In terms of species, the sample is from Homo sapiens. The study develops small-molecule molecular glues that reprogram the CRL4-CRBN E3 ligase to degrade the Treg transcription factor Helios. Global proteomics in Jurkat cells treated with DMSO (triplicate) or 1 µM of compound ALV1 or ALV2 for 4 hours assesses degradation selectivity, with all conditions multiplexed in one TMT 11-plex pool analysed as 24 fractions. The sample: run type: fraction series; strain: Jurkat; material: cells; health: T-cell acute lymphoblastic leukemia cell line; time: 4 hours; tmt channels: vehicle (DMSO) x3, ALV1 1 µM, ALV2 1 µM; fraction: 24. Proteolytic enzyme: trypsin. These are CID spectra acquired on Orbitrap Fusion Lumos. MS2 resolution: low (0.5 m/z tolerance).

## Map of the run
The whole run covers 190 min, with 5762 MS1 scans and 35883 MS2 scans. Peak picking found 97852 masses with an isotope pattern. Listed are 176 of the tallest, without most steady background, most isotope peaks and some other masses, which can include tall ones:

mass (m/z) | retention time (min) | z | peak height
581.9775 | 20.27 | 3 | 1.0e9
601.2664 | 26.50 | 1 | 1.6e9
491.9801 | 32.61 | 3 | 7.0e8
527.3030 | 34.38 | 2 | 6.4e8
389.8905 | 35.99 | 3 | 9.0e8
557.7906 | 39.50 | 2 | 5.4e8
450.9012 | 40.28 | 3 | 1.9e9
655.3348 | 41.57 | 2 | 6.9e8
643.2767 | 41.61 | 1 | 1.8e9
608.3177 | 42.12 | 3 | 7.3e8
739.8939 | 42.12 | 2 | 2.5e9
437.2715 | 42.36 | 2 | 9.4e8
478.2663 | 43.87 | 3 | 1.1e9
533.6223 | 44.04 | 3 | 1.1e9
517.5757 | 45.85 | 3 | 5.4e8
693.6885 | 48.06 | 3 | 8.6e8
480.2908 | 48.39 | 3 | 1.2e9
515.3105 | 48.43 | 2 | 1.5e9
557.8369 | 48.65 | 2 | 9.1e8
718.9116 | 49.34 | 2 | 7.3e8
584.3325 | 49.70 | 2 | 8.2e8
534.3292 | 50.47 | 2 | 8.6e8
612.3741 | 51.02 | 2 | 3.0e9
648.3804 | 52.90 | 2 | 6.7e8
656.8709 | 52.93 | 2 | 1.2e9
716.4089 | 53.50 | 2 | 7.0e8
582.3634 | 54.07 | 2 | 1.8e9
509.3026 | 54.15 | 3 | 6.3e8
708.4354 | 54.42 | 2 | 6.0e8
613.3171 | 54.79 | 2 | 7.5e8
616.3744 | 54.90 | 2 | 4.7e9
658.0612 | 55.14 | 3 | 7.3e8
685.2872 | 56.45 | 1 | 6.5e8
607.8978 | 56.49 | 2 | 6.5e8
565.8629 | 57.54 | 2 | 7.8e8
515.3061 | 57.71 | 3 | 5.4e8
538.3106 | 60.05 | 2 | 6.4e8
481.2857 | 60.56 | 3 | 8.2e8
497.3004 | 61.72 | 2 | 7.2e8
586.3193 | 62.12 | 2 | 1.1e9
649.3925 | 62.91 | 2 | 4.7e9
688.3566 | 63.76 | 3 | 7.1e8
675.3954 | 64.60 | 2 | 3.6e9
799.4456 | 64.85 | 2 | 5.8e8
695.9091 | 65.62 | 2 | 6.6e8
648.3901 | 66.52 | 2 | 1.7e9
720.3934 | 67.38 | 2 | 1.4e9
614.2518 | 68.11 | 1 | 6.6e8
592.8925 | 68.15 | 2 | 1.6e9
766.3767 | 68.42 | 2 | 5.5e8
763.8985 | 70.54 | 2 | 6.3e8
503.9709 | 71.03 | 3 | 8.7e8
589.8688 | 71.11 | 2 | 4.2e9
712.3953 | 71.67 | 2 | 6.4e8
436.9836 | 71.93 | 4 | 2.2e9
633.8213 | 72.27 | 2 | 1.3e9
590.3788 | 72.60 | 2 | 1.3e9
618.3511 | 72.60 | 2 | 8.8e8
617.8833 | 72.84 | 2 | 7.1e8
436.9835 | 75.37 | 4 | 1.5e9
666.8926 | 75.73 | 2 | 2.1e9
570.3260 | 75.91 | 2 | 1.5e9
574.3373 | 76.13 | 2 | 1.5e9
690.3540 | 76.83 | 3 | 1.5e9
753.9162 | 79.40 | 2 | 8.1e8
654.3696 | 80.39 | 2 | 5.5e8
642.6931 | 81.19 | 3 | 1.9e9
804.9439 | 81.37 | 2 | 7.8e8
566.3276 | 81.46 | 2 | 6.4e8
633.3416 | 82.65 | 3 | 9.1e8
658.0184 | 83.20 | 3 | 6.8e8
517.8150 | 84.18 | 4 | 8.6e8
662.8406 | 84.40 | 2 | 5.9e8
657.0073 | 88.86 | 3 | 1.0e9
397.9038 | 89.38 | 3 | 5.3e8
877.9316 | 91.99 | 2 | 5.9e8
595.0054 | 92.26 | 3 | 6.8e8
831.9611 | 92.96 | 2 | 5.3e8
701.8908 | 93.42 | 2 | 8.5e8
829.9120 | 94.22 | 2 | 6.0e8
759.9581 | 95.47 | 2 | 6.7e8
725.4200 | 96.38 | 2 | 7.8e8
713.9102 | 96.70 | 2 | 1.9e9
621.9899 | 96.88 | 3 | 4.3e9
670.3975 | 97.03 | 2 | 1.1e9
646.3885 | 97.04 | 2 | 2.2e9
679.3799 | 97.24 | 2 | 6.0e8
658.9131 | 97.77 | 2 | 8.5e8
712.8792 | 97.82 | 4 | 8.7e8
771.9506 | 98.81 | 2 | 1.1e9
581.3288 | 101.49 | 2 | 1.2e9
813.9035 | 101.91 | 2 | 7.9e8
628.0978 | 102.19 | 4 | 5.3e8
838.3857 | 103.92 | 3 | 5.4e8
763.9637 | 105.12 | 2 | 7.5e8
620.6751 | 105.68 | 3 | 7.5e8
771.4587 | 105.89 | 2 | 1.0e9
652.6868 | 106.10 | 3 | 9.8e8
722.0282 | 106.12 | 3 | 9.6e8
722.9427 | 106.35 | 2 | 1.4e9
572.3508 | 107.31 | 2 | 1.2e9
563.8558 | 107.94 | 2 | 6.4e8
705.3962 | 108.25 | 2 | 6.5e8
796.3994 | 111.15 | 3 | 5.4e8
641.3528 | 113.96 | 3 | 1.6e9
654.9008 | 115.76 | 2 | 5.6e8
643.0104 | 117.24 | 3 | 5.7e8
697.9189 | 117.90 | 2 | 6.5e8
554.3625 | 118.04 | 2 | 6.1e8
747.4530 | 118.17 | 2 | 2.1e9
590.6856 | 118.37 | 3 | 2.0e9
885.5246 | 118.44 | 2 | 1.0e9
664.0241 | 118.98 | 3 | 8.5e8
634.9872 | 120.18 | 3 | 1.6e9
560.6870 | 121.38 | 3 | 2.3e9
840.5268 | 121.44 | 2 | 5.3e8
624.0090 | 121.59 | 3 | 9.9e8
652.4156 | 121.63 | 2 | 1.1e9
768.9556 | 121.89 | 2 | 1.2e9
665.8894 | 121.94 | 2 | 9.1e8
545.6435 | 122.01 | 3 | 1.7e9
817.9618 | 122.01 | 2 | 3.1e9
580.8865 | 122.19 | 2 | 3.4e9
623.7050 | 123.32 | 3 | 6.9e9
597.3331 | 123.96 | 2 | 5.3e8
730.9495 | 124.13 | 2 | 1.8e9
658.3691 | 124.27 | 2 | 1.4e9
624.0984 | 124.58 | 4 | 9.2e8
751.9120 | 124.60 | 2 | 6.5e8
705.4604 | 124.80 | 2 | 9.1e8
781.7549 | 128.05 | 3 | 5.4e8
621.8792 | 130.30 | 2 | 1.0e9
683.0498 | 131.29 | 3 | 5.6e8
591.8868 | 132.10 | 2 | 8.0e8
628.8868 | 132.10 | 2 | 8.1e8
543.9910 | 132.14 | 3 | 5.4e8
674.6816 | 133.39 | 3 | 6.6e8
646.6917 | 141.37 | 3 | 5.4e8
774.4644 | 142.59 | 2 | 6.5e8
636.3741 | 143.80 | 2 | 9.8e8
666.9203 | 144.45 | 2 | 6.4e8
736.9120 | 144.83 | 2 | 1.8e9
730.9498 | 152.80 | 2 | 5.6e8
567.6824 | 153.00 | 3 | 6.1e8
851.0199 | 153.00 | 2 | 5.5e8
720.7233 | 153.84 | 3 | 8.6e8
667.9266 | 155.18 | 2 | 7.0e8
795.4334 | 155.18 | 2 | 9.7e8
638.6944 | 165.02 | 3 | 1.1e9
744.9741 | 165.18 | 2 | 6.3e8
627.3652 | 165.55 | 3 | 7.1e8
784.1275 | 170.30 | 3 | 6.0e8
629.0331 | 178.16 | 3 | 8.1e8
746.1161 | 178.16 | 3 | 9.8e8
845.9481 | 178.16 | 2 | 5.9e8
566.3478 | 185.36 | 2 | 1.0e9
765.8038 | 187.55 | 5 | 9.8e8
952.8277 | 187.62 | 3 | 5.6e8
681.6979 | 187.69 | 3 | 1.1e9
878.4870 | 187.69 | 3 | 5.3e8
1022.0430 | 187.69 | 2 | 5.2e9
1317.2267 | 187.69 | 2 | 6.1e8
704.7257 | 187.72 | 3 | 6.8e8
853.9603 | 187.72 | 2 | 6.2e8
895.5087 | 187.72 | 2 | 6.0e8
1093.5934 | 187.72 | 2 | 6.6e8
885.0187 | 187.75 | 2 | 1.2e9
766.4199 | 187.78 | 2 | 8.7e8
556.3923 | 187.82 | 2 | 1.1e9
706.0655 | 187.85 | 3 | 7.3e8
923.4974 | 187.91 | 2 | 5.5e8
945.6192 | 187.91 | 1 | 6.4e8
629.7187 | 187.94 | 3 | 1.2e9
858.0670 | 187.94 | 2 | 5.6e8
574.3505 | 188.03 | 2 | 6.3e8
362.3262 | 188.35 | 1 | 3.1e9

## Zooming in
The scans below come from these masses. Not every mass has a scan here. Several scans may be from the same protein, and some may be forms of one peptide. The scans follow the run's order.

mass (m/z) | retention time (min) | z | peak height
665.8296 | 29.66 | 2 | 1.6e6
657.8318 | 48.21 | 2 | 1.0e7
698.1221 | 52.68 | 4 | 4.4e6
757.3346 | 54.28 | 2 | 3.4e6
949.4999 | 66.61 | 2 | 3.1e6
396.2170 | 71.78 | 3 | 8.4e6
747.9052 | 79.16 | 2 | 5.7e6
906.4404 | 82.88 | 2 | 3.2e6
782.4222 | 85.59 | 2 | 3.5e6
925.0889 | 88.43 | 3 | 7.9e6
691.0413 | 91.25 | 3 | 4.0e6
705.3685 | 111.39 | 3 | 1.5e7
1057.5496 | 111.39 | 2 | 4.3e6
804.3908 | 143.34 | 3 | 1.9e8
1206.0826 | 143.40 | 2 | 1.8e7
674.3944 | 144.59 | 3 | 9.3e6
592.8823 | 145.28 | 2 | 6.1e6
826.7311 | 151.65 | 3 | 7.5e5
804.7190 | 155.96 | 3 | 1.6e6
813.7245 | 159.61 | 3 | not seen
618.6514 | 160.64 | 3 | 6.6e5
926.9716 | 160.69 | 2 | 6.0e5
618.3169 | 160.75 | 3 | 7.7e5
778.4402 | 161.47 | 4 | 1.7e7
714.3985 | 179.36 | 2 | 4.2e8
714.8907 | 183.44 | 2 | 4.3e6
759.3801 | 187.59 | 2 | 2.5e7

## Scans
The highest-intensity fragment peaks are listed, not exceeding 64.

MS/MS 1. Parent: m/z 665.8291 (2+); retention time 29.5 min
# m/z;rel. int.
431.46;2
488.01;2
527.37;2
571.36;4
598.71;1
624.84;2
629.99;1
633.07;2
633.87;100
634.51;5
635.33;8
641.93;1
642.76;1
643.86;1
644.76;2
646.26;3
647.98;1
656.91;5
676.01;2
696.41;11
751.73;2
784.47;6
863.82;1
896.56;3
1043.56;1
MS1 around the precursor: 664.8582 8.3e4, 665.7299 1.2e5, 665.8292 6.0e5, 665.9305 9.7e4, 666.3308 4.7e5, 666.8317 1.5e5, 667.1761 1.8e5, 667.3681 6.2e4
Rank 1: (tmt)-STYDAEM(ox)LR, very likely, 90%
Annotated peaks: y5 = 635.33 | precursor-H2O²⁺ = 656.91 | b4 = 696.41 | b6 = 896.56 | b7 = 1043.56

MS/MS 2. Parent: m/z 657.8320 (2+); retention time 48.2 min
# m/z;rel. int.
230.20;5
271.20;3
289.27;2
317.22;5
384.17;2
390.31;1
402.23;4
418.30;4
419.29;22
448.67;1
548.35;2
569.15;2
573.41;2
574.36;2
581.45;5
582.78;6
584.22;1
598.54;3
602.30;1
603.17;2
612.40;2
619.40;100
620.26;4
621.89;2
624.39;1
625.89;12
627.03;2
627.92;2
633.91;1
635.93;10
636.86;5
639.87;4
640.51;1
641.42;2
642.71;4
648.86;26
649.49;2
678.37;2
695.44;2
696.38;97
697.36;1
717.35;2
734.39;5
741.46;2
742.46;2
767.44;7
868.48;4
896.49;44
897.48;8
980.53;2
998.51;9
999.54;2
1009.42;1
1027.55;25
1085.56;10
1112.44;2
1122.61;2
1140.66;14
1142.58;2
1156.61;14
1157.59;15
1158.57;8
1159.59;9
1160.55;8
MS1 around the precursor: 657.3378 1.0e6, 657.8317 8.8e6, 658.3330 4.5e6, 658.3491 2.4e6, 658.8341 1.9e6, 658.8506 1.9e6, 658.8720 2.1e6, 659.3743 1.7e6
Relative to scan 1, the neutral mass is about 15.99 Da lighter. The peaks in common include that scan's b4 and b6. Moved by the same mass: that scan's b7 to 1027.55, y5 to 619.40.
Rank 1: (tmt)-STYDAEMLR, near certain, 99%
Annotated peaks: y2-NH3 = 271.20 | b1 = 317.22 | y3-NH3 = 402.23 | b2 = 418.30 | y3 = 419.29 | b3 = 581.45 | y5 = 619.40 | y5 iso1 = 620.26 | precursor-H2O²⁺ = 648.86 | b4 = 696.38 | b4 iso1 = 697.36 | y6 = 734.39 | b5 = 767.44 | a6 = 868.48 | b6 = 896.49 | y7 = 897.48 | y8 = 998.51 | b7 = 1027.55 | b8 = 1140.66

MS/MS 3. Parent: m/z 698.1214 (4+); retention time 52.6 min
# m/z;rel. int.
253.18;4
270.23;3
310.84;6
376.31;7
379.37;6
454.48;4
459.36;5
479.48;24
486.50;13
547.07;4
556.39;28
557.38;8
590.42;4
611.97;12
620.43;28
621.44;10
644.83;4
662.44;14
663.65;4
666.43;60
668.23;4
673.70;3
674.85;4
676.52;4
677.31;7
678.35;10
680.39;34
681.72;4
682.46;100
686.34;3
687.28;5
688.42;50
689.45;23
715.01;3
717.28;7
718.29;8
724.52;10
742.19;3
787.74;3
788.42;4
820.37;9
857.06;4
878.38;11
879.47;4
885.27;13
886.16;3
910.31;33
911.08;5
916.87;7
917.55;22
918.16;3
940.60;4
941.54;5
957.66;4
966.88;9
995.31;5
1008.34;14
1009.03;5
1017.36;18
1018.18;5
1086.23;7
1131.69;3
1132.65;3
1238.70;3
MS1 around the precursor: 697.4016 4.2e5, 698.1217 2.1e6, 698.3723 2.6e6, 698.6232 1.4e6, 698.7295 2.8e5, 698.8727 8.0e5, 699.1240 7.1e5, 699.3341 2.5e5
Rank 1: (tmt)-ATGNDLRPPPPSPSSDLTHPM(ox)K(tmt), near certain, 99%
Annotated peaks: y3²⁺ = 310.84 | y1 = 376.31 | y4²⁺ = 379.37 | b3 = 459.36 | b7²⁺ = 479.48 | y6²⁺ = 486.50 | b4-NH3 = 556.39 | b4-NH3 iso1 = 557.38 | y15³⁺ = 611.97 | y3 = 620.43 | y3 iso1 = 621.44 | b11²⁺ = 673.70 | b5 = 688.42 | b5 iso1 = 689.45 | b19³⁺ = 724.52 | y13²⁺ = 820.37 | b16²⁺ = 910.31 | b7-NH3 = 940.60 | b17²⁺ = 966.88 | y16²⁺ = 995.31 | b18-H2O²⁺ = 1008.34 | b18²⁺ = 1017.36

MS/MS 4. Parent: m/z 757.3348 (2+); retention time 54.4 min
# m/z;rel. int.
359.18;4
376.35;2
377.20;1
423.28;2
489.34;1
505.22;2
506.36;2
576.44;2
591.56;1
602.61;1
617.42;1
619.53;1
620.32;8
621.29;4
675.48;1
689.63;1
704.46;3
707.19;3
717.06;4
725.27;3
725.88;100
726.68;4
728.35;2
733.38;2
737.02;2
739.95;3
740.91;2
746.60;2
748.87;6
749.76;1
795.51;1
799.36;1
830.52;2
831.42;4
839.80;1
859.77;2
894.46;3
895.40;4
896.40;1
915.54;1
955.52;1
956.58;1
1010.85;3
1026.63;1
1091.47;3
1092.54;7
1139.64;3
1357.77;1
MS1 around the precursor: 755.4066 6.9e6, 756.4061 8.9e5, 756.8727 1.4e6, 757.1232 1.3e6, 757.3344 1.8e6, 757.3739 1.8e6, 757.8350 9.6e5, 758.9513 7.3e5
Rank 1: no reliable match

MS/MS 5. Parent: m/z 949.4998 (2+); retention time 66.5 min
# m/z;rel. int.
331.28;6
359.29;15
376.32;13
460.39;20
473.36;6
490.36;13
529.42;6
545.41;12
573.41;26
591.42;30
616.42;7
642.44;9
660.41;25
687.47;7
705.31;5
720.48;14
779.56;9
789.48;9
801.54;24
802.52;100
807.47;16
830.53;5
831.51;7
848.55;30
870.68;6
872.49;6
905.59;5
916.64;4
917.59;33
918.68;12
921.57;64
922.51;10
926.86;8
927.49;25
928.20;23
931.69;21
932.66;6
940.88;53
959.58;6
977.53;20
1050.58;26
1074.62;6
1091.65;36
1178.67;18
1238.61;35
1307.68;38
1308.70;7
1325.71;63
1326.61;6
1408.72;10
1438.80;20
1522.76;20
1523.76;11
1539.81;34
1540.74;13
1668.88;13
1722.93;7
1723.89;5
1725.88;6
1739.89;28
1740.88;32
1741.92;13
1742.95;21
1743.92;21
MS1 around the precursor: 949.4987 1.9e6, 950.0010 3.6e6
Rank 1: (tmt)-ETLSFNEQETNK(tmt), near certain, 99%
Annotated peaks: a1 = 331.28 | b1 = 359.29 | y1 = 376.32 | b2 = 460.39 | y2-NH3 = 473.36 | y2 = 490.36 | a3 = 545.41 | b3 = 573.41 | y3 = 591.42 | b4-H2O = 642.44 | b4 = 660.41 | y4 = 720.48 | a5 = 779.56 | b5-H2O = 789.48 | b5 = 807.47 | y5-H2O = 830.53 | y5-NH3 = 831.51 | y5 = 848.55 | b6 = 921.57 | b6 iso1 = 922.51 | precursor-H2O²⁺ = 940.88 | y6-H2O = 959.58 | y6 = 977.53 | b7 = 1050.58 | y7-NH3 = 1074.62 | y7 = 1091.65 | b8 = 1178.67 | y8 = 1238.61 | b9 = 1307.68 | y9 = 1325.71 | y9 iso1 = 1326.61 | b10 = 1408.72 | y10 = 1438.80 | b11 = 1522.76 | b11 iso1 = 1523.76 | y11 = 1539.81 | y11 iso1 = 1540.74

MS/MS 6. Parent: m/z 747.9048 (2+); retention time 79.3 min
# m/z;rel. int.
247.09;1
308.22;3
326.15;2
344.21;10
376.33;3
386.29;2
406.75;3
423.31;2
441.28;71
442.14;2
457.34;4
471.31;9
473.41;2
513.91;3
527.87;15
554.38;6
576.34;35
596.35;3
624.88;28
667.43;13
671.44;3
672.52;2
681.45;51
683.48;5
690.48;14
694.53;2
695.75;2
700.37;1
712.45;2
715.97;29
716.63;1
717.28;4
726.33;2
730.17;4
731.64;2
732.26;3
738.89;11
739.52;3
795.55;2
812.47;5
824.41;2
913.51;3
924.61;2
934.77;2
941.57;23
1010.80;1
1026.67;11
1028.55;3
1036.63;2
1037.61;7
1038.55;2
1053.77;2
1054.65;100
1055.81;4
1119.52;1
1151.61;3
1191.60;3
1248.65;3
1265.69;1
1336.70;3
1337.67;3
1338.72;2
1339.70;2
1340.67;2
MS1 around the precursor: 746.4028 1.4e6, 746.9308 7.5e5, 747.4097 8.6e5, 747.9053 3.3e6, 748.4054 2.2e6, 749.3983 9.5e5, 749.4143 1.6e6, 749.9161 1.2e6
Rank 1: (tmt)-RAPEEELPPLD, near certain, 98%
Annotated peaks: y3-H2O = 326.15 | y3 = 344.21 | b1 = 386.29 | y4-H2O = 423.31 | y4 = 441.28 | y4 iso1 = 442.14 | b2 = 457.34 | b6²⁺ = 471.31 | b7²⁺ = 527.87 | b8²⁺ = 576.34 | b9²⁺ = 624.88 | b10²⁺ = 681.45 | precursor-H2O²⁺ = 738.89 | a6 = 913.51 | b6 or y8 = 941.57 | a7 = 1026.67 | b7-H2O = 1036.63 | b7-NH3 = 1037.61 | b7 = 1054.65 | b7 iso1 = 1055.81 | b8 = 1151.61 | b9 = 1248.65

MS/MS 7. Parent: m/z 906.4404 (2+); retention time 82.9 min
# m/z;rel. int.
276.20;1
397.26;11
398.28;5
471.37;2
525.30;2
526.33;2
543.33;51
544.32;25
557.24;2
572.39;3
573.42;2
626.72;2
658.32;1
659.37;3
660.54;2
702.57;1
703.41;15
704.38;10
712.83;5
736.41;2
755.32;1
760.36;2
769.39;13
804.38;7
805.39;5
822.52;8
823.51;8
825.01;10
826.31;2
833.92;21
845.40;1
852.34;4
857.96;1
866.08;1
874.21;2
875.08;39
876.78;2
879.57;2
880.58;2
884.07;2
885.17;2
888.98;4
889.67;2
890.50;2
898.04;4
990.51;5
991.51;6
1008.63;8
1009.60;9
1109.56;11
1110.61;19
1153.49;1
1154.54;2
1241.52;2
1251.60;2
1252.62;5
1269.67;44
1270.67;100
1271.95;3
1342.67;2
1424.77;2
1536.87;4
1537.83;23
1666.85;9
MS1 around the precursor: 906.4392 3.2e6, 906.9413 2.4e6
Rank 1: (tmt)-QITSYGETC(cam)PGLEQ, near certain, 99%
Annotated peaks: y2 = 276.20 | b2 = 471.37 | y5 = 543.33 | y5 iso1 = 544.32 | b3 = 572.39 | b4 = 659.37 | y6 = 703.41 | y7 = 804.38 | b5 = 822.52 | b6 = 879.57 | b7-NH3 = 991.51 | b7 = 1008.63 | b8 = 1109.56 | b9-H2O = 1251.60 | b9-NH3 = 1252.62 | b9 = 1269.67 | b12 = 1536.87

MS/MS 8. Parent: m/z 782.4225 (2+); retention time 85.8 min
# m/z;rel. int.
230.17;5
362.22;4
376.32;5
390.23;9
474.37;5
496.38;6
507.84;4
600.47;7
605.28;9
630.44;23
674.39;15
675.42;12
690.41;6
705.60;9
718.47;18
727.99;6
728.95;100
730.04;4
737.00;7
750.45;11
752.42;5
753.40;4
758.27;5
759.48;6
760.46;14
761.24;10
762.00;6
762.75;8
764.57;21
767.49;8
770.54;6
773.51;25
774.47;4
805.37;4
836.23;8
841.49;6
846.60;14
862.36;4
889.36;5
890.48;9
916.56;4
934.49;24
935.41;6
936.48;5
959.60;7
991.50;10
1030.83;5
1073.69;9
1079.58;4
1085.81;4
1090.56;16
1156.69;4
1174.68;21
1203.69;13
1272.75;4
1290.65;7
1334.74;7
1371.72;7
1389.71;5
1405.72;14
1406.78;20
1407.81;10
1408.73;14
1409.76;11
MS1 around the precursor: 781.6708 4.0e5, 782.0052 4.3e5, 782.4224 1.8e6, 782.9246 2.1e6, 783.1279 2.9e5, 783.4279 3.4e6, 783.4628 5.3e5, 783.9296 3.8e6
Rank 1: (tmt)-C(cam)TNLSEGVLSVR, near certain, 99%
Annotated peaks: a1 = 362.22 | b1 = 390.23 | y4 = 474.37 | b3 = 605.28 | y6 = 630.44 | a4 = 690.41 | b4 = 718.47 | y7 = 759.48 | precursor-H2O²⁺ = 773.51 | b5 = 805.37 | y8 = 846.60 | b6-H2O = 916.56 | b6 = 934.49 | b6 iso1 = 935.41 | y9 = 959.60 | b7 = 991.50 | y10 = 1073.69 | b8 = 1090.56 | y11-H2O = 1156.69 | y11 = 1174.68 | b9 = 1203.69 | b10-H2O = 1272.75 | b10 = 1290.65 | b11-H2O = 1371.72 | b11 = 1389.71

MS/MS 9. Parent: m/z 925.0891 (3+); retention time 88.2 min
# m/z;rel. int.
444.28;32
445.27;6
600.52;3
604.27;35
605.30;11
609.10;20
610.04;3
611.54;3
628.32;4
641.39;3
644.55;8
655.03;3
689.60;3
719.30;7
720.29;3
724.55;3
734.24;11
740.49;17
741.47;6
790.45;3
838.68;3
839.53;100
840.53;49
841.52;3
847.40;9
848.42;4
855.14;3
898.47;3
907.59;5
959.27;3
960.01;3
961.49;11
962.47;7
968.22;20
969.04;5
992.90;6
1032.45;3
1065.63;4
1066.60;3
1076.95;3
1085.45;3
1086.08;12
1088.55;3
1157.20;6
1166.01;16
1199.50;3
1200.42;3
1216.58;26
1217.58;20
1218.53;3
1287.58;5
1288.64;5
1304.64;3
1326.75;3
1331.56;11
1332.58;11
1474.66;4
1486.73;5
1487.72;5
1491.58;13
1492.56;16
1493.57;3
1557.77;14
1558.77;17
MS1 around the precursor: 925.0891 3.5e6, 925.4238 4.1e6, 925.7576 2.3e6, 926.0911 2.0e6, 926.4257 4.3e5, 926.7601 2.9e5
Rank 1: (tmt)-PQDAVVPESSSC(cam)APSANGWC(cam)PGDR, near certain, 99%
Annotated peaks: y4 = 444.28 | y4 iso1 = 445.27 | y5 = 604.27 | y5 iso1 = 605.30 | y11²⁺ = 609.10 | b4 = 641.39 | y12²⁺ = 644.55 | y13²⁺ = 724.55 | b5 = 740.49 | b5 iso1 = 741.47 | y6 = 790.45 | b6 = 839.53 | b6 iso1 = 840.53 | y7 = 847.40 | y7 iso1 = 848.42 | y16²⁺ = 855.14 | y8 = 961.49 | y8 iso1 = 962.47 | y18²⁺ = 968.22 | y9 = 1032.45 | b8 = 1065.63 | b20²⁺ = 1166.01 | y11-NH3 = 1199.50 | y11-NH3 iso1 = 1200.42 | y11 = 1216.58 | y11 iso1 = 1217.58 | y12 = 1287.58 | y12 iso1 = 1288.64 | b11 = 1326.75 | b12 = 1486.73 | b12 iso1 = 1487.72 | b13 = 1557.77

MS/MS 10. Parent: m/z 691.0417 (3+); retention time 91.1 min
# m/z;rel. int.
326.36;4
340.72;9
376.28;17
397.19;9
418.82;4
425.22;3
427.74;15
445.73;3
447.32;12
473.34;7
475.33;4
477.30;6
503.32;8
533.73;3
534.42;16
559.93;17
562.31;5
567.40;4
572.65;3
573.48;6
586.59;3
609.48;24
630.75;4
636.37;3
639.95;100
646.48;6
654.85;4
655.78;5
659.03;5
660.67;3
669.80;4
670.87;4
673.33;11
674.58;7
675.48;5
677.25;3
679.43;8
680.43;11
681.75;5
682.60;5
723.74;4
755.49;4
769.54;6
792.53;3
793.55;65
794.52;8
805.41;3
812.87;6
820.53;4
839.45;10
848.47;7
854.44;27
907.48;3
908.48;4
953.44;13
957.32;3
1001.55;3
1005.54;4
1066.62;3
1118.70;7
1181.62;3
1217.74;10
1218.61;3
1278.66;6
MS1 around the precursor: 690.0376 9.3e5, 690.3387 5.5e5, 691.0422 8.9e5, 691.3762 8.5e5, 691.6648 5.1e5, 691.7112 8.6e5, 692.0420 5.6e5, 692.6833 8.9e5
Rank 1: (tmt)-AHEILPN(deam)LVC(cam)C(cam)SAK(tmt), near certain, 99%
Annotated peaks: b4²⁺ = 340.72 | y1 = 376.28 | b5²⁺ = 397.19 | y5²⁺ = 427.74 | y2 = 447.32 | y6²⁺ = 477.30 | b7²⁺ = 503.32 | y7²⁺ = 533.73 | y3 = 534.42 | b8²⁺ = 559.93 | b3 = 567.40 | b9²⁺ = 609.48 | y9²⁺ = 639.95 | b4 = 680.43 | b11²⁺ = 769.54 | b5 = 793.55 | b5 iso1 = 794.52 | b13-H2O²⁺ = 839.45 | b13²⁺ = 848.47 | y5 = 854.44 | y6 = 953.44 | b7 = 1005.54 | y7 = 1066.62 | b8 = 1118.70 | y8 = 1181.62 | b9 = 1217.74 | b9 iso1 = 1218.61 | y9 = 1278.66

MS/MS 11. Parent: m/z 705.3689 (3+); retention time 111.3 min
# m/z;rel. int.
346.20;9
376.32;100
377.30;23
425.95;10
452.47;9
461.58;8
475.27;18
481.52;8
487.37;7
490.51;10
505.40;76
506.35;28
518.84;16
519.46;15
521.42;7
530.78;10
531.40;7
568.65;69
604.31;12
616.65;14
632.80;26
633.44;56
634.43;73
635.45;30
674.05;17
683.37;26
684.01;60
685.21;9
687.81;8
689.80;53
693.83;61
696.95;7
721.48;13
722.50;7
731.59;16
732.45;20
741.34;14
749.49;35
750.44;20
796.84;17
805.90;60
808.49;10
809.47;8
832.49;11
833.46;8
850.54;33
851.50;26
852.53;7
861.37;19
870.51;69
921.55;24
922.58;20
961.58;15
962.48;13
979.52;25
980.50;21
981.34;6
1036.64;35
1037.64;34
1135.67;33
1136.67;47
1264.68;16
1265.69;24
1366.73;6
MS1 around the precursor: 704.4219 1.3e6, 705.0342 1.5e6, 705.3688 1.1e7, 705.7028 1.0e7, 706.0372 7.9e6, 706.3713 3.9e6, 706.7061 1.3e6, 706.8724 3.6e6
Rank 1: (tmt)-QYLSSLDVETDEEK(tmt), near certain, 99%
Annotated peaks: y1 = 376.32 | y1 iso1 = 377.30 | y5²⁺ = 425.95 | y2-H2O = 487.37 | y6²⁺ = 490.51 | y2 = 505.40 | y2 iso1 = 506.35 | b7²⁺ = 518.84 | b2 = 521.42 | b8²⁺ = 568.65 | b9²⁺ = 632.80 | y3 or b3 = 634.43 | b10²⁺ = 683.37 | b4 = 721.48 | b4 iso1 = 722.50 | y11²⁺ or b11²⁺ = 741.34 | y4 = 749.49 | y4 iso1 = 750.44 | b5 = 808.49 | y5-H2O = 832.49 | y5 = 850.54 | b6 = 921.55 | y6-H2O = 961.58 | y6 = 979.52 | b7 = 1036.64 | b8 = 1135.67 | b9 = 1264.68

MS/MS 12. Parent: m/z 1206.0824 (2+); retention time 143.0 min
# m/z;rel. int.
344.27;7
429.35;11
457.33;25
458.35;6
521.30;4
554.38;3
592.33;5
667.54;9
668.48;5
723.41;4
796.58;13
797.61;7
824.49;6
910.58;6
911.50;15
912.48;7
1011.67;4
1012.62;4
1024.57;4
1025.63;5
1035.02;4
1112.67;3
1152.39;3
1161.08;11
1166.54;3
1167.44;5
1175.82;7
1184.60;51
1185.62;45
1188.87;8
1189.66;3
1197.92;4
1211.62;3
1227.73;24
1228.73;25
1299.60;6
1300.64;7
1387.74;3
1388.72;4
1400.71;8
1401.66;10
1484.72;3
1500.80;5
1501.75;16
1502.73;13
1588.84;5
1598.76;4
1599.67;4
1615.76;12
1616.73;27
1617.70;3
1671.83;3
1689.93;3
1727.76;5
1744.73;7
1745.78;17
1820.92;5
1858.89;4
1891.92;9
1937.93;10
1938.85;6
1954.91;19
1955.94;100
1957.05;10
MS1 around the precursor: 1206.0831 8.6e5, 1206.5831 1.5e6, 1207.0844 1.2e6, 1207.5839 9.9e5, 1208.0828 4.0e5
Rank 1: (tmt)-NLPIENTTDC(cam)LSTMASVC(cam)R, near certain, 99%
Annotated peaks: b1 = 344.27 | a2 = 429.35 | b2 = 457.33 | b2 iso1 = 458.35 | y4 = 521.30 | b3 = 554.38 | y5 = 592.33 | b4 = 667.54 | b4 iso1 = 668.48 | y6 = 723.41 | b5 = 796.58 | b5 iso1 = 797.61 | y7 = 824.49 | b6 = 910.58 | y8 = 911.50 | y8 iso1 = 912.48 | b7 = 1011.67 | y9 = 1024.57 | y18-H2O²⁺ = 1025.63 | b8 = 1112.67 | y10-H2O = 1166.54 | y10 = 1184.60 | y10 iso1 = 1185.62 | b9 = 1227.73 | y11 = 1299.60 | b10 = 1387.74 | y12 = 1400.71 | y13-NH3 = 1484.72 | b11 = 1500.80 | y13 = 1501.75 | y13 iso1 = 1502.73 | y14-NH3 = 1598.76 | y14-NH3 iso1 = 1599.67 | y14 = 1615.76 | b13-NH3 = 1671.83 | y15-NH3 = 1727.76 | y15 = 1744.73 | y17-NH3 = 1937.93 | y17-NH3 iso1 = 1938.85 | y17 = 1954.91

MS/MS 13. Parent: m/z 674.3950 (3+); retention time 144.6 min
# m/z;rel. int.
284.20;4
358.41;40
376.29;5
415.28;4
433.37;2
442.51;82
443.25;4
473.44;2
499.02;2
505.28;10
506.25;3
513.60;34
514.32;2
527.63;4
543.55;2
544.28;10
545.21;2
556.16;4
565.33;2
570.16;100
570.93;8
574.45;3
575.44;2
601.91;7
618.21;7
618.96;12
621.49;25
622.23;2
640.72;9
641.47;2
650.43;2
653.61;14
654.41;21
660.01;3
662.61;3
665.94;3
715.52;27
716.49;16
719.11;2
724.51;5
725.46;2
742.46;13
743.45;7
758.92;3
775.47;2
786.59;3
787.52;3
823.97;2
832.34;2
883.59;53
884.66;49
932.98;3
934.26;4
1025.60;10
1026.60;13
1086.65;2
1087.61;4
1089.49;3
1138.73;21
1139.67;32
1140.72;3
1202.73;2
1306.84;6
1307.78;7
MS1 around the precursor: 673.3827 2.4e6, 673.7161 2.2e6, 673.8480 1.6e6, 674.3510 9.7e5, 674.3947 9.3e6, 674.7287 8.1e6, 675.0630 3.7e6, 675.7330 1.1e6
Rank 1: (tmt)-QPSSLPEGLPAPLEK(tmt), near certain, 99%
Annotated peaks: y1 = 376.29 | y6²⁺ = 442.51 | y7²⁺ = 499.02 | y2 = 505.28 | y2 iso1 = 506.25 | b8²⁺ = 513.60 | a3 = 514.32 | b9²⁺ = 570.16 | y10²⁺ = 640.72 | b11²⁺ = 653.61 | y4 = 715.52 | y4 iso1 = 716.49 | b5-H2O = 724.51 | b5 = 742.46 | b5 iso1 = 743.45 | y5 = 786.59 | y6 = 883.59 | b8 = 1025.60 | b9 = 1138.73 | b11 = 1306.84

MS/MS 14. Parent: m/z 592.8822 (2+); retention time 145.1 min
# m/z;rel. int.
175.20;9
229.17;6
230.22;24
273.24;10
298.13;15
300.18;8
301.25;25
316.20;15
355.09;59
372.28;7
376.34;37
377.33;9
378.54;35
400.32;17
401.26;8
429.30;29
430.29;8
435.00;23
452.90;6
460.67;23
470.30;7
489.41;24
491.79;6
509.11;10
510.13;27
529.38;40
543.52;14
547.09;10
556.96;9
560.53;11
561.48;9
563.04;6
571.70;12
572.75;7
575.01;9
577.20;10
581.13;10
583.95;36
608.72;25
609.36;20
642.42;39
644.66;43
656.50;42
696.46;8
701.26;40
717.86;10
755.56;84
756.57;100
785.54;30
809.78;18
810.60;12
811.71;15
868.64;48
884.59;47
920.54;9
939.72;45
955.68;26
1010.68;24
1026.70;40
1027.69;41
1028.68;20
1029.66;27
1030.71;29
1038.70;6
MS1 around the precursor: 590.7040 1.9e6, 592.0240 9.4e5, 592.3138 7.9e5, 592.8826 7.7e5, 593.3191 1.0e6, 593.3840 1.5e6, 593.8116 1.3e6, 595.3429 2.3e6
Rank 1: (tmt)-AVELLLAAR, near certain, 99%
Annotated peaks: y1 = 175.20 | y2-NH3 = 229.17 | a1 = 273.24 | y3-NH3 = 300.18 | b1 = 301.25 | a2 = 372.28 | b2 = 400.32 | b3 = 529.38 | y5 = 543.52 | precursor-H2O²⁺ = 583.95 | b4 = 642.42 | y6 = 656.50 | b5 = 755.56 | y7 = 785.54 | b6 = 868.64 | y8 = 884.59 | b7 = 939.72 | b8 = 1010.68

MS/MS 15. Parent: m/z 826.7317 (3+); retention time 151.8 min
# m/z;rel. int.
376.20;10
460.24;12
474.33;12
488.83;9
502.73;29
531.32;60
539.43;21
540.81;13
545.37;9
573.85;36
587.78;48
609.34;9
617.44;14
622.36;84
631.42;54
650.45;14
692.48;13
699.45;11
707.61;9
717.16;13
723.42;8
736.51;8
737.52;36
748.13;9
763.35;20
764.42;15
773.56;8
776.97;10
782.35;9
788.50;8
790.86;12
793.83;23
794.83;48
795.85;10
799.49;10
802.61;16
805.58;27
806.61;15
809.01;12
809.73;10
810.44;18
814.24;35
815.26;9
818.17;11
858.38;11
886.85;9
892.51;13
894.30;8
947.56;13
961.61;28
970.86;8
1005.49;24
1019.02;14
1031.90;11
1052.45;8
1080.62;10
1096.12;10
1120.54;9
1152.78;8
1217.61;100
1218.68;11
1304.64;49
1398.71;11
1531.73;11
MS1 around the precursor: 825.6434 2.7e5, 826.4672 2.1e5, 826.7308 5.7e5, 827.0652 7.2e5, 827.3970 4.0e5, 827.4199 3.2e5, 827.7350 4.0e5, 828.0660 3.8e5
Rank 1: (tmt)-IFC(cam)C(cam)HGGLSPDLQ(deam)SMEQIR, very likely, 95%
Annotated peaks: b5²⁺ = 474.33 | b6²⁺ = 502.73 | b7²⁺ = 531.32 | y4 = 545.37 | b8²⁺ = 587.78 | y10²⁺ = 609.34 | a3 = 622.36 | b9²⁺ = 631.42 | b3 = 650.45 | b11²⁺ = 737.52 | y6 = 763.35 | b12²⁺ = 793.83 | b4 = 810.44 | b13²⁺ = 858.38 | y7 = 892.51 | b5 = 947.56 | y8 = 1005.49 | b16²⁺ = 1031.90 | b17²⁺ = 1096.12 | y9 = 1120.54 | b18²⁺ = 1152.78 | y10 = 1217.61 | y10 iso1 = 1218.68 | y11 = 1304.64 | y14 = 1531.73

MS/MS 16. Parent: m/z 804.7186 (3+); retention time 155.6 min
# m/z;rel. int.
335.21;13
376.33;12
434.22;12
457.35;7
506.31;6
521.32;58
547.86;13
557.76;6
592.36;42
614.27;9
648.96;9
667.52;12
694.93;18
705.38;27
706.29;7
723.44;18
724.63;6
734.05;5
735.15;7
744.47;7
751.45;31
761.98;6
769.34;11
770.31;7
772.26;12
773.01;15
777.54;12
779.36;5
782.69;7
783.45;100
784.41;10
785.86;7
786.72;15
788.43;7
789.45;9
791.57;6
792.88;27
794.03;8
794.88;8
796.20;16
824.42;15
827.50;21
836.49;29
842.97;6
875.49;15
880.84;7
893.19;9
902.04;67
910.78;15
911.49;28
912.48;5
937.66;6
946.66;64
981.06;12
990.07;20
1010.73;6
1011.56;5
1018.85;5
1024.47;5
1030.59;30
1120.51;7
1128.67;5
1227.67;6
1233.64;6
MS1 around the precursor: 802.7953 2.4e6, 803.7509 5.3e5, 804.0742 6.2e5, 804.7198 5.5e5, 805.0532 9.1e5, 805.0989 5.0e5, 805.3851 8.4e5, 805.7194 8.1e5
Rank 1: (tmt)-NLPIEN(deam)TTDC(cam)LSTMASVC(cam)R, toss-up, 40% / something unlisted, toss-up, 60%
Annotated peaks: y2 = 335.21 | y3 = 434.22 | b2 = 457.35 | y4 = 521.32 | y5 = 592.36 | b4 = 667.52 | b10²⁺ = 694.93 | y6-H2O = 705.38 | y6-H2O iso1 = 706.29 | y6 = 723.44 | y6 iso1 = 724.63 | y13²⁺ or b11²⁺ = 751.45 | y7 = 824.42 | b13-H2O²⁺ = 836.49 | b14-H2O²⁺ = 902.04 | y8 = 911.49 | y8 iso1 = 912.48 | b15-H2O²⁺ = 937.66 | b15²⁺ = 946.66 | b16-H2O²⁺ = 981.06 | b16²⁺ = 990.07 | y9 = 1024.47 | b17-H2O²⁺ = 1030.59

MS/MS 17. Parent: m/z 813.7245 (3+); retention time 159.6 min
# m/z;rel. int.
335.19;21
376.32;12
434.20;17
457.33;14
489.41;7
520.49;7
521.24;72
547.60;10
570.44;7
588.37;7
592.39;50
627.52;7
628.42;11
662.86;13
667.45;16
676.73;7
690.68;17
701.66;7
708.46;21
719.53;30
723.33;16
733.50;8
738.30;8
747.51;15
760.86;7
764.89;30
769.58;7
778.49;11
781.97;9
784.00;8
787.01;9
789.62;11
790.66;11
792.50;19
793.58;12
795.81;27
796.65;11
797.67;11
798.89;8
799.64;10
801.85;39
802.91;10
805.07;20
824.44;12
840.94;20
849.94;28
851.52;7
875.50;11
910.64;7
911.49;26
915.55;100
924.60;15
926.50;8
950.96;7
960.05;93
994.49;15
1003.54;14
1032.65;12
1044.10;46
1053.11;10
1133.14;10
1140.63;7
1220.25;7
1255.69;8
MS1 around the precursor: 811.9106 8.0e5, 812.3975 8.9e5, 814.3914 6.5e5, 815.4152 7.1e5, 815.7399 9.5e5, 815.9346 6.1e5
Rank 1: (tmt)-NLPIENT(fo)TDC(cam)LSTMASVC(cam)R, toss-up, 45% / (tmt)-NLPIENTT(fo)DC(cam)LSTMASVC(cam)R, toss-up, 45%
The doubt is over which residue is modified.
Annotated peaks, assuming the first: y2 = 335.19 | y3 = 434.20 | b2 = 457.33 | b7²⁺ = 520.49 | y4 = 521.24 | y5 = 592.39 | b9²⁺ = 628.42 | b4 = 667.45 | b10²⁺ = 708.46 | y6 = 723.33 | b11²⁺ = 764.89 | b5-H2O = 778.49 | b12-H2O²⁺ = 799.64 | y7 = 824.44 | b13-H2O²⁺ = 849.94 | b6 = 910.64 | y8 = 911.49 | b14-H2O²⁺ = 915.55 | b14²⁺ = 924.60 | b15-H2O²⁺ = 950.96 | b15²⁺ = 960.05 | b16-H2O²⁺ = 994.49 | b16²⁺ = 1003.54 | b17-H2O²⁺ = 1044.10 | b17²⁺ = 1053.11 | b18²⁺ = 1133.14 | b8 = 1140.63 | b9 = 1255.69

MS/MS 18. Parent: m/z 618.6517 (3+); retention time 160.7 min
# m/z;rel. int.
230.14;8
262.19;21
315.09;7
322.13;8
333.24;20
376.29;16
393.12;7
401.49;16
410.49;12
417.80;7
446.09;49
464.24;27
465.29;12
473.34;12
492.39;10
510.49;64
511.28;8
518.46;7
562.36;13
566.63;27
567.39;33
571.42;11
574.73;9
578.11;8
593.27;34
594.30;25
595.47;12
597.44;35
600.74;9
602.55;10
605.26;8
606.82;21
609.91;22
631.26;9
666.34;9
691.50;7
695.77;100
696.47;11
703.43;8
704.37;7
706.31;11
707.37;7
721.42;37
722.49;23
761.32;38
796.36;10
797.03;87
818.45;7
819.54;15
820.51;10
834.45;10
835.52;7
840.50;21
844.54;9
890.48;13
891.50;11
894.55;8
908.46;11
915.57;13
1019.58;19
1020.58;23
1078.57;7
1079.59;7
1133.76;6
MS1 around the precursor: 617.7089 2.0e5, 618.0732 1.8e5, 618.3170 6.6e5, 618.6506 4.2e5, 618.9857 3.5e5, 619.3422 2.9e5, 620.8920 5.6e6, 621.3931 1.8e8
Rank 1: (tmt)-M(ox)DLTLAELQEMASR at M+1, near certain, 99%
Annotated peaks: y2 = 262.19 | y3 = 333.24 | y7²⁺ = 417.80 | y4 = 464.24 | y8-H2O²⁺ = 473.34 | b2 = 492.39 | b7²⁺ = 510.49 | y10²⁺ = 574.73 | y5 = 593.27 | b3 = 605.26 | b10²⁺ = 695.77 | y6-H2O = 703.43 | b4 = 706.31 | y6 = 721.42 | b11²⁺ = 761.32 | b12²⁺ = 796.36 | b5 = 819.54 | b5 iso1 = 820.51 | y7 = 834.45 | b6 = 890.48 | b7 = 1019.58

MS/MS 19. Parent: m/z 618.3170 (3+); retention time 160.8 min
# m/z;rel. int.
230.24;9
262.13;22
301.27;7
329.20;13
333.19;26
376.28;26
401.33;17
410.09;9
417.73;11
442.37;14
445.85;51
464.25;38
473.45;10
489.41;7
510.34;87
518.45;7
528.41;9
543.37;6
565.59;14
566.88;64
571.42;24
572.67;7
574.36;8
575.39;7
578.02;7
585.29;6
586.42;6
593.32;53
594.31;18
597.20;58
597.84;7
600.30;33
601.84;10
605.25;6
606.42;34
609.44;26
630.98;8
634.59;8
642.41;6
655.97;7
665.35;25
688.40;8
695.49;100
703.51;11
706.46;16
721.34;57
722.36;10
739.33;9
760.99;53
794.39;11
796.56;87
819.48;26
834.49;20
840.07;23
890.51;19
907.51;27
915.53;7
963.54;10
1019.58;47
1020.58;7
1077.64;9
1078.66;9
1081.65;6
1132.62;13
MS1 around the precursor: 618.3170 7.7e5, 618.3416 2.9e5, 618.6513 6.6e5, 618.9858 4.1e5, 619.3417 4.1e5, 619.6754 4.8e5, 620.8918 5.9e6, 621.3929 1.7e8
Rank 1: (tmt)-M(ox)DLTLAELQEMASR, near certain, 99%
Annotated peaks: y2 = 262.13 | y3 = 333.19 | y7²⁺ = 417.73 | b6²⁺ = 445.85 | y4 = 464.25 | y8-H2O²⁺ = 473.45 | b7²⁺ = 510.34 | b8²⁺ = 566.88 | y10²⁺ = 574.36 | y5 = 593.32 | y5 iso1 = 594.31 | b3 = 605.25 | b9²⁺ = 630.98 | b4-H2O = 688.40 | b10²⁺ = 695.49 | b4 = 706.46 | y6 = 721.34 | y6 iso1 = 722.36 | y13²⁺ = 739.33 | b11²⁺ = 760.99 | b12²⁺ = 796.56 | b5 = 819.48 | y7 = 834.49 | b13²⁺ = 840.07 | b6 = 890.51 | y8 = 963.54 | b7 = 1019.58 | b7 iso1 = 1020.58 | b8 = 1132.62

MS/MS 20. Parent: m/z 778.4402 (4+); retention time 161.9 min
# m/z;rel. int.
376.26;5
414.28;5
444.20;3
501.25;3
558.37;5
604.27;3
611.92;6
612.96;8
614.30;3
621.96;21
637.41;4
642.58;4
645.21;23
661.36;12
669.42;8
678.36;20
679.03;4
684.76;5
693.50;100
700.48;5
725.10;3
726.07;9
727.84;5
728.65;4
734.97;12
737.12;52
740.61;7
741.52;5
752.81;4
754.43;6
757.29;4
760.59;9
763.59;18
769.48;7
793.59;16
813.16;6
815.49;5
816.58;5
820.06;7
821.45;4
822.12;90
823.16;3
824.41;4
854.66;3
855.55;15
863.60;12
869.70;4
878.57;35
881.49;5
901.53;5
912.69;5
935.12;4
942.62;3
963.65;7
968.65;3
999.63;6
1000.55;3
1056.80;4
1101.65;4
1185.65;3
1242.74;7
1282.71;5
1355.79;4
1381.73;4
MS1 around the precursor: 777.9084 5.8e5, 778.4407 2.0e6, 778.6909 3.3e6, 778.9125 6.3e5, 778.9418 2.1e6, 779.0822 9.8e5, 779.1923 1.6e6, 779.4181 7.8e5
Rank 1: (tmt)-AIGSSPLGSGEGLLGLSPGPNGHSHLLK(tmt), near certain, 99%
Annotated peaks: y1 = 376.26 | b2 = 414.28 | b4 = 558.37 | b12²⁺ = 621.96 | y10²⁺ = 645.21 | b13²⁺ = 678.36 | y11²⁺ = 693.50 | b14-H2O²⁺ = 726.07 | b14²⁺ = 734.97 | y12²⁺ = 737.12 | b15²⁺ = 763.59 | y13²⁺ = 793.59 | b16²⁺ = 820.06 | y14²⁺ = 822.12 | b7 = 855.55 | b17²⁺ = 863.60 | y15²⁺ = 878.57 | y16²⁺ = 935.12 | b9 = 999.63 | b9 iso1 = 1000.55 | b11 = 1185.65 | b12 = 1242.74 | b13 = 1355.79

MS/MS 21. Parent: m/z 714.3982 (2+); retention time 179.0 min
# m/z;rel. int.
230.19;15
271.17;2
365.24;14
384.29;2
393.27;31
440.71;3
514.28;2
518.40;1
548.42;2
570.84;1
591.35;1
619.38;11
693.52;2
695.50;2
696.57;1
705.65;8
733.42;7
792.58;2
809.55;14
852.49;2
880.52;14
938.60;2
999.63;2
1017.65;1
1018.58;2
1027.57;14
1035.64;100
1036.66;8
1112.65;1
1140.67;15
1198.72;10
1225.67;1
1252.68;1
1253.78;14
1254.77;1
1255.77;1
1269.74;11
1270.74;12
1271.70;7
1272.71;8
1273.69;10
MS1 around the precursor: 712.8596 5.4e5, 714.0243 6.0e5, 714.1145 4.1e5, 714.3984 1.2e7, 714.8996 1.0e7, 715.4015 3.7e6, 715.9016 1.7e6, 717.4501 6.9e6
Rank 1: (tmt)-YPENFFLLR, near certain, 99%
Annotated peaks: a1 = 365.24 | b1 = 393.27 | a3 = 591.35 | b3 = 619.38 | precursor-H2O²⁺ = 705.65 | b4 = 733.42 | y6-NH3 = 792.58 | y6 = 809.55 | b5 = 880.52 | y8-H2O = 1017.65 | b6 = 1027.57 | y8 = 1035.64 | y8 iso1 = 1036.66 | b7 = 1140.67 | b8 = 1253.78 | b8 iso1 = 1254.77

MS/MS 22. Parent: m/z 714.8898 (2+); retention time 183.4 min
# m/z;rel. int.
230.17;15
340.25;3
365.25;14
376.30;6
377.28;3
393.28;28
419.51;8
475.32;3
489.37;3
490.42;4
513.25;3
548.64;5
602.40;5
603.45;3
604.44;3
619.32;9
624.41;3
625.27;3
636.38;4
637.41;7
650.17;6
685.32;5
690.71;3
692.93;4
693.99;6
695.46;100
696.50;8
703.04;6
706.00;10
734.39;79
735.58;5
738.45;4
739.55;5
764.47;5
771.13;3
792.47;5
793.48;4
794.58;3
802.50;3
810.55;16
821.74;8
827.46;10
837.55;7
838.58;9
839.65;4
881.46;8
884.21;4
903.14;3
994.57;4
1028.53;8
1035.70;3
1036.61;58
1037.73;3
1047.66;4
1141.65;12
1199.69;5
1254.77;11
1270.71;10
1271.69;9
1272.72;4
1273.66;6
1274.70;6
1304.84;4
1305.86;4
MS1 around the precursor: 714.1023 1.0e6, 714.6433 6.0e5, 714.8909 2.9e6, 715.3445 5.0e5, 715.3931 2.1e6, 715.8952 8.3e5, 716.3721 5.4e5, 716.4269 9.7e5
Rank 1: (tmt)-YPEN(deam)FFLLR, near certain, 99%
Annotated peaks: a1 = 365.25 | b1 = 393.28 | b2 = 490.42 | b3 = 619.32 | y5 = 695.46 | y5 iso1 = 696.50 | precursor-H2O²⁺ = 706.00 | b4 = 734.39 | b4 iso1 = 735.58 | y6-H2O = 792.47 | y6 = 810.55 | b5 = 881.46 | b6 = 1028.53 | y8 = 1036.61 | y8 iso1 = 1037.73 | b7 = 1141.65 | b8 = 1254.77

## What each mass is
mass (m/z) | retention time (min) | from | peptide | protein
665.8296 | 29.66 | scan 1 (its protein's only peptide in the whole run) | (tmt)-STYDAEM(ox)LR | PIK3C2B (rests on one peptide)
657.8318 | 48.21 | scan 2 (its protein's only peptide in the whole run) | (tmt)-STYDAEMLR | PIK3C2B (rests on one peptide)
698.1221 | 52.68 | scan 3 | (tmt)-ATGNDLRPPPPSPSSDLTHPM(ox)K(tmt) | USP36
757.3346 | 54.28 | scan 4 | unknown | -
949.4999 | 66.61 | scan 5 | (tmt)-ETLSFNEQETNK(tmt) | IFT140
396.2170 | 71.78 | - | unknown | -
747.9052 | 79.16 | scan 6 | (tmt)-RAPEEELPPLD | RAVER1
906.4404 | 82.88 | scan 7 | (tmt)-QITSYGETC(cam)PGLEQ | CCT8
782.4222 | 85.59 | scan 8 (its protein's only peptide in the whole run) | (tmt)-C(cam)TNLSEGVLSVR | EXT2 (rests on one peptide)
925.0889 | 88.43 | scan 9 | (tmt)-PQDAVVPESSSC(cam)APSANGWC(cam)PGDR | USP36
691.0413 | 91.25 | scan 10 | (tmt)-AHEILPN(deam)LVC(cam)C(cam)SAK(tmt) | CCT8
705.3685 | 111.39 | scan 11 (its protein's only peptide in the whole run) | (tmt)-QYLSSLDVETDEEK(tmt) | RAPGEF6 (rests on one peptide)
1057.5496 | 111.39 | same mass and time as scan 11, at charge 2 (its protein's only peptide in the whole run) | (tmt)-QYLSSLDVETDEEK(tmt) | RAPGEF6 (rests on one peptide)
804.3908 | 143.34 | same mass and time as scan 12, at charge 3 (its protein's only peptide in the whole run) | (tmt)-NLPIENTTDC(cam)LSTMASVC(cam)R | CYRIB (rests on one peptide)
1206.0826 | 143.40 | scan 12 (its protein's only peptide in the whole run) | (tmt)-NLPIENTTDC(cam)LSTMASVC(cam)R | CYRIB (rests on one peptide)
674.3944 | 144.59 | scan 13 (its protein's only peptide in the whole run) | (tmt)-QPSSLPEGLPAPLEK(tmt) | UBN1 (rests on one peptide)
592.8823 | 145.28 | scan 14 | (tmt)-AVELLLAAR | IFT140
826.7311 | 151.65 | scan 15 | (tmt)-IFC(cam)C(cam)HGGLSPDLQ(deam)SMEQIR | PPP1CA (or a close relative)
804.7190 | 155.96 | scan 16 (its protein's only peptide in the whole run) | (tmt)-NLPIEN(deam)TTDC(cam)LSTMASVC(cam)R (only a guess) | CYRIB, if the peptide is right (rests on one peptide)
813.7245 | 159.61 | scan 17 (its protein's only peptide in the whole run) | (tmt)-NLPIENT(fo)TDC(cam)LSTMASVC(cam)R (site uncertain) | CYRIB (rests on one peptide)
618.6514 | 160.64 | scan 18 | (tmt)-M(ox)DLTLAELQEMASR at M+1 | TP53BP2
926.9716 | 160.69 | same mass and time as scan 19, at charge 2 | (tmt)-M(ox)DLTLAELQEMASR | TP53BP2
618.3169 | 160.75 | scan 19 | (tmt)-M(ox)DLTLAELQEMASR | TP53BP2
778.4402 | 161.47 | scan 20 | (tmt)-AIGSSPLGSGEGLLGLSPGPNGHSHLLK(tmt) | RAVER1
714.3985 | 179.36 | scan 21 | (tmt)-YPENFFLLR | PPP1CA (or a close relative)
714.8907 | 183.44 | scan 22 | (tmt)-YPEN(deam)FFLLR | PPP1CA (or a close relative)
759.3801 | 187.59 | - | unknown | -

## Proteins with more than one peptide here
- Scans 3 and 9: 2 peptides of Ubiquitin carboxyl-terminal hydrolase 36 (USP36, Q9P275). These scans cover residues 702-723 and 983-1006 of its 1123 residues.
- Scans 5 and 14: 2 peptides of Intraflagellar transport protein 140 homolog (IFT140, Q96RY7). These scans cover residues 623-634 and 1142-1150 of its 1462 residues.
- Scans 6 and 20: 2 peptides of Ribonucleoprotein PTB-binding 1 (RAVER1, Q8IY67). These scans cover residues 30-40 and 508-535 of its 606 residues.
- Scans 7 and 10: 2 peptides of T-complex protein 1 subunit theta (CCT8, P50990). These scans cover residues 139-152 and 422-435 of its 548 residues.
- Scans 15, 21 and 22: 2 peptides of Serine/threonine-protein phosphatase PP1-alpha catalytic subunit (PPP1CA, P62136). These scans cover residues 114-122 and 169-187 of its 330 residues. Each could also come from a close relative.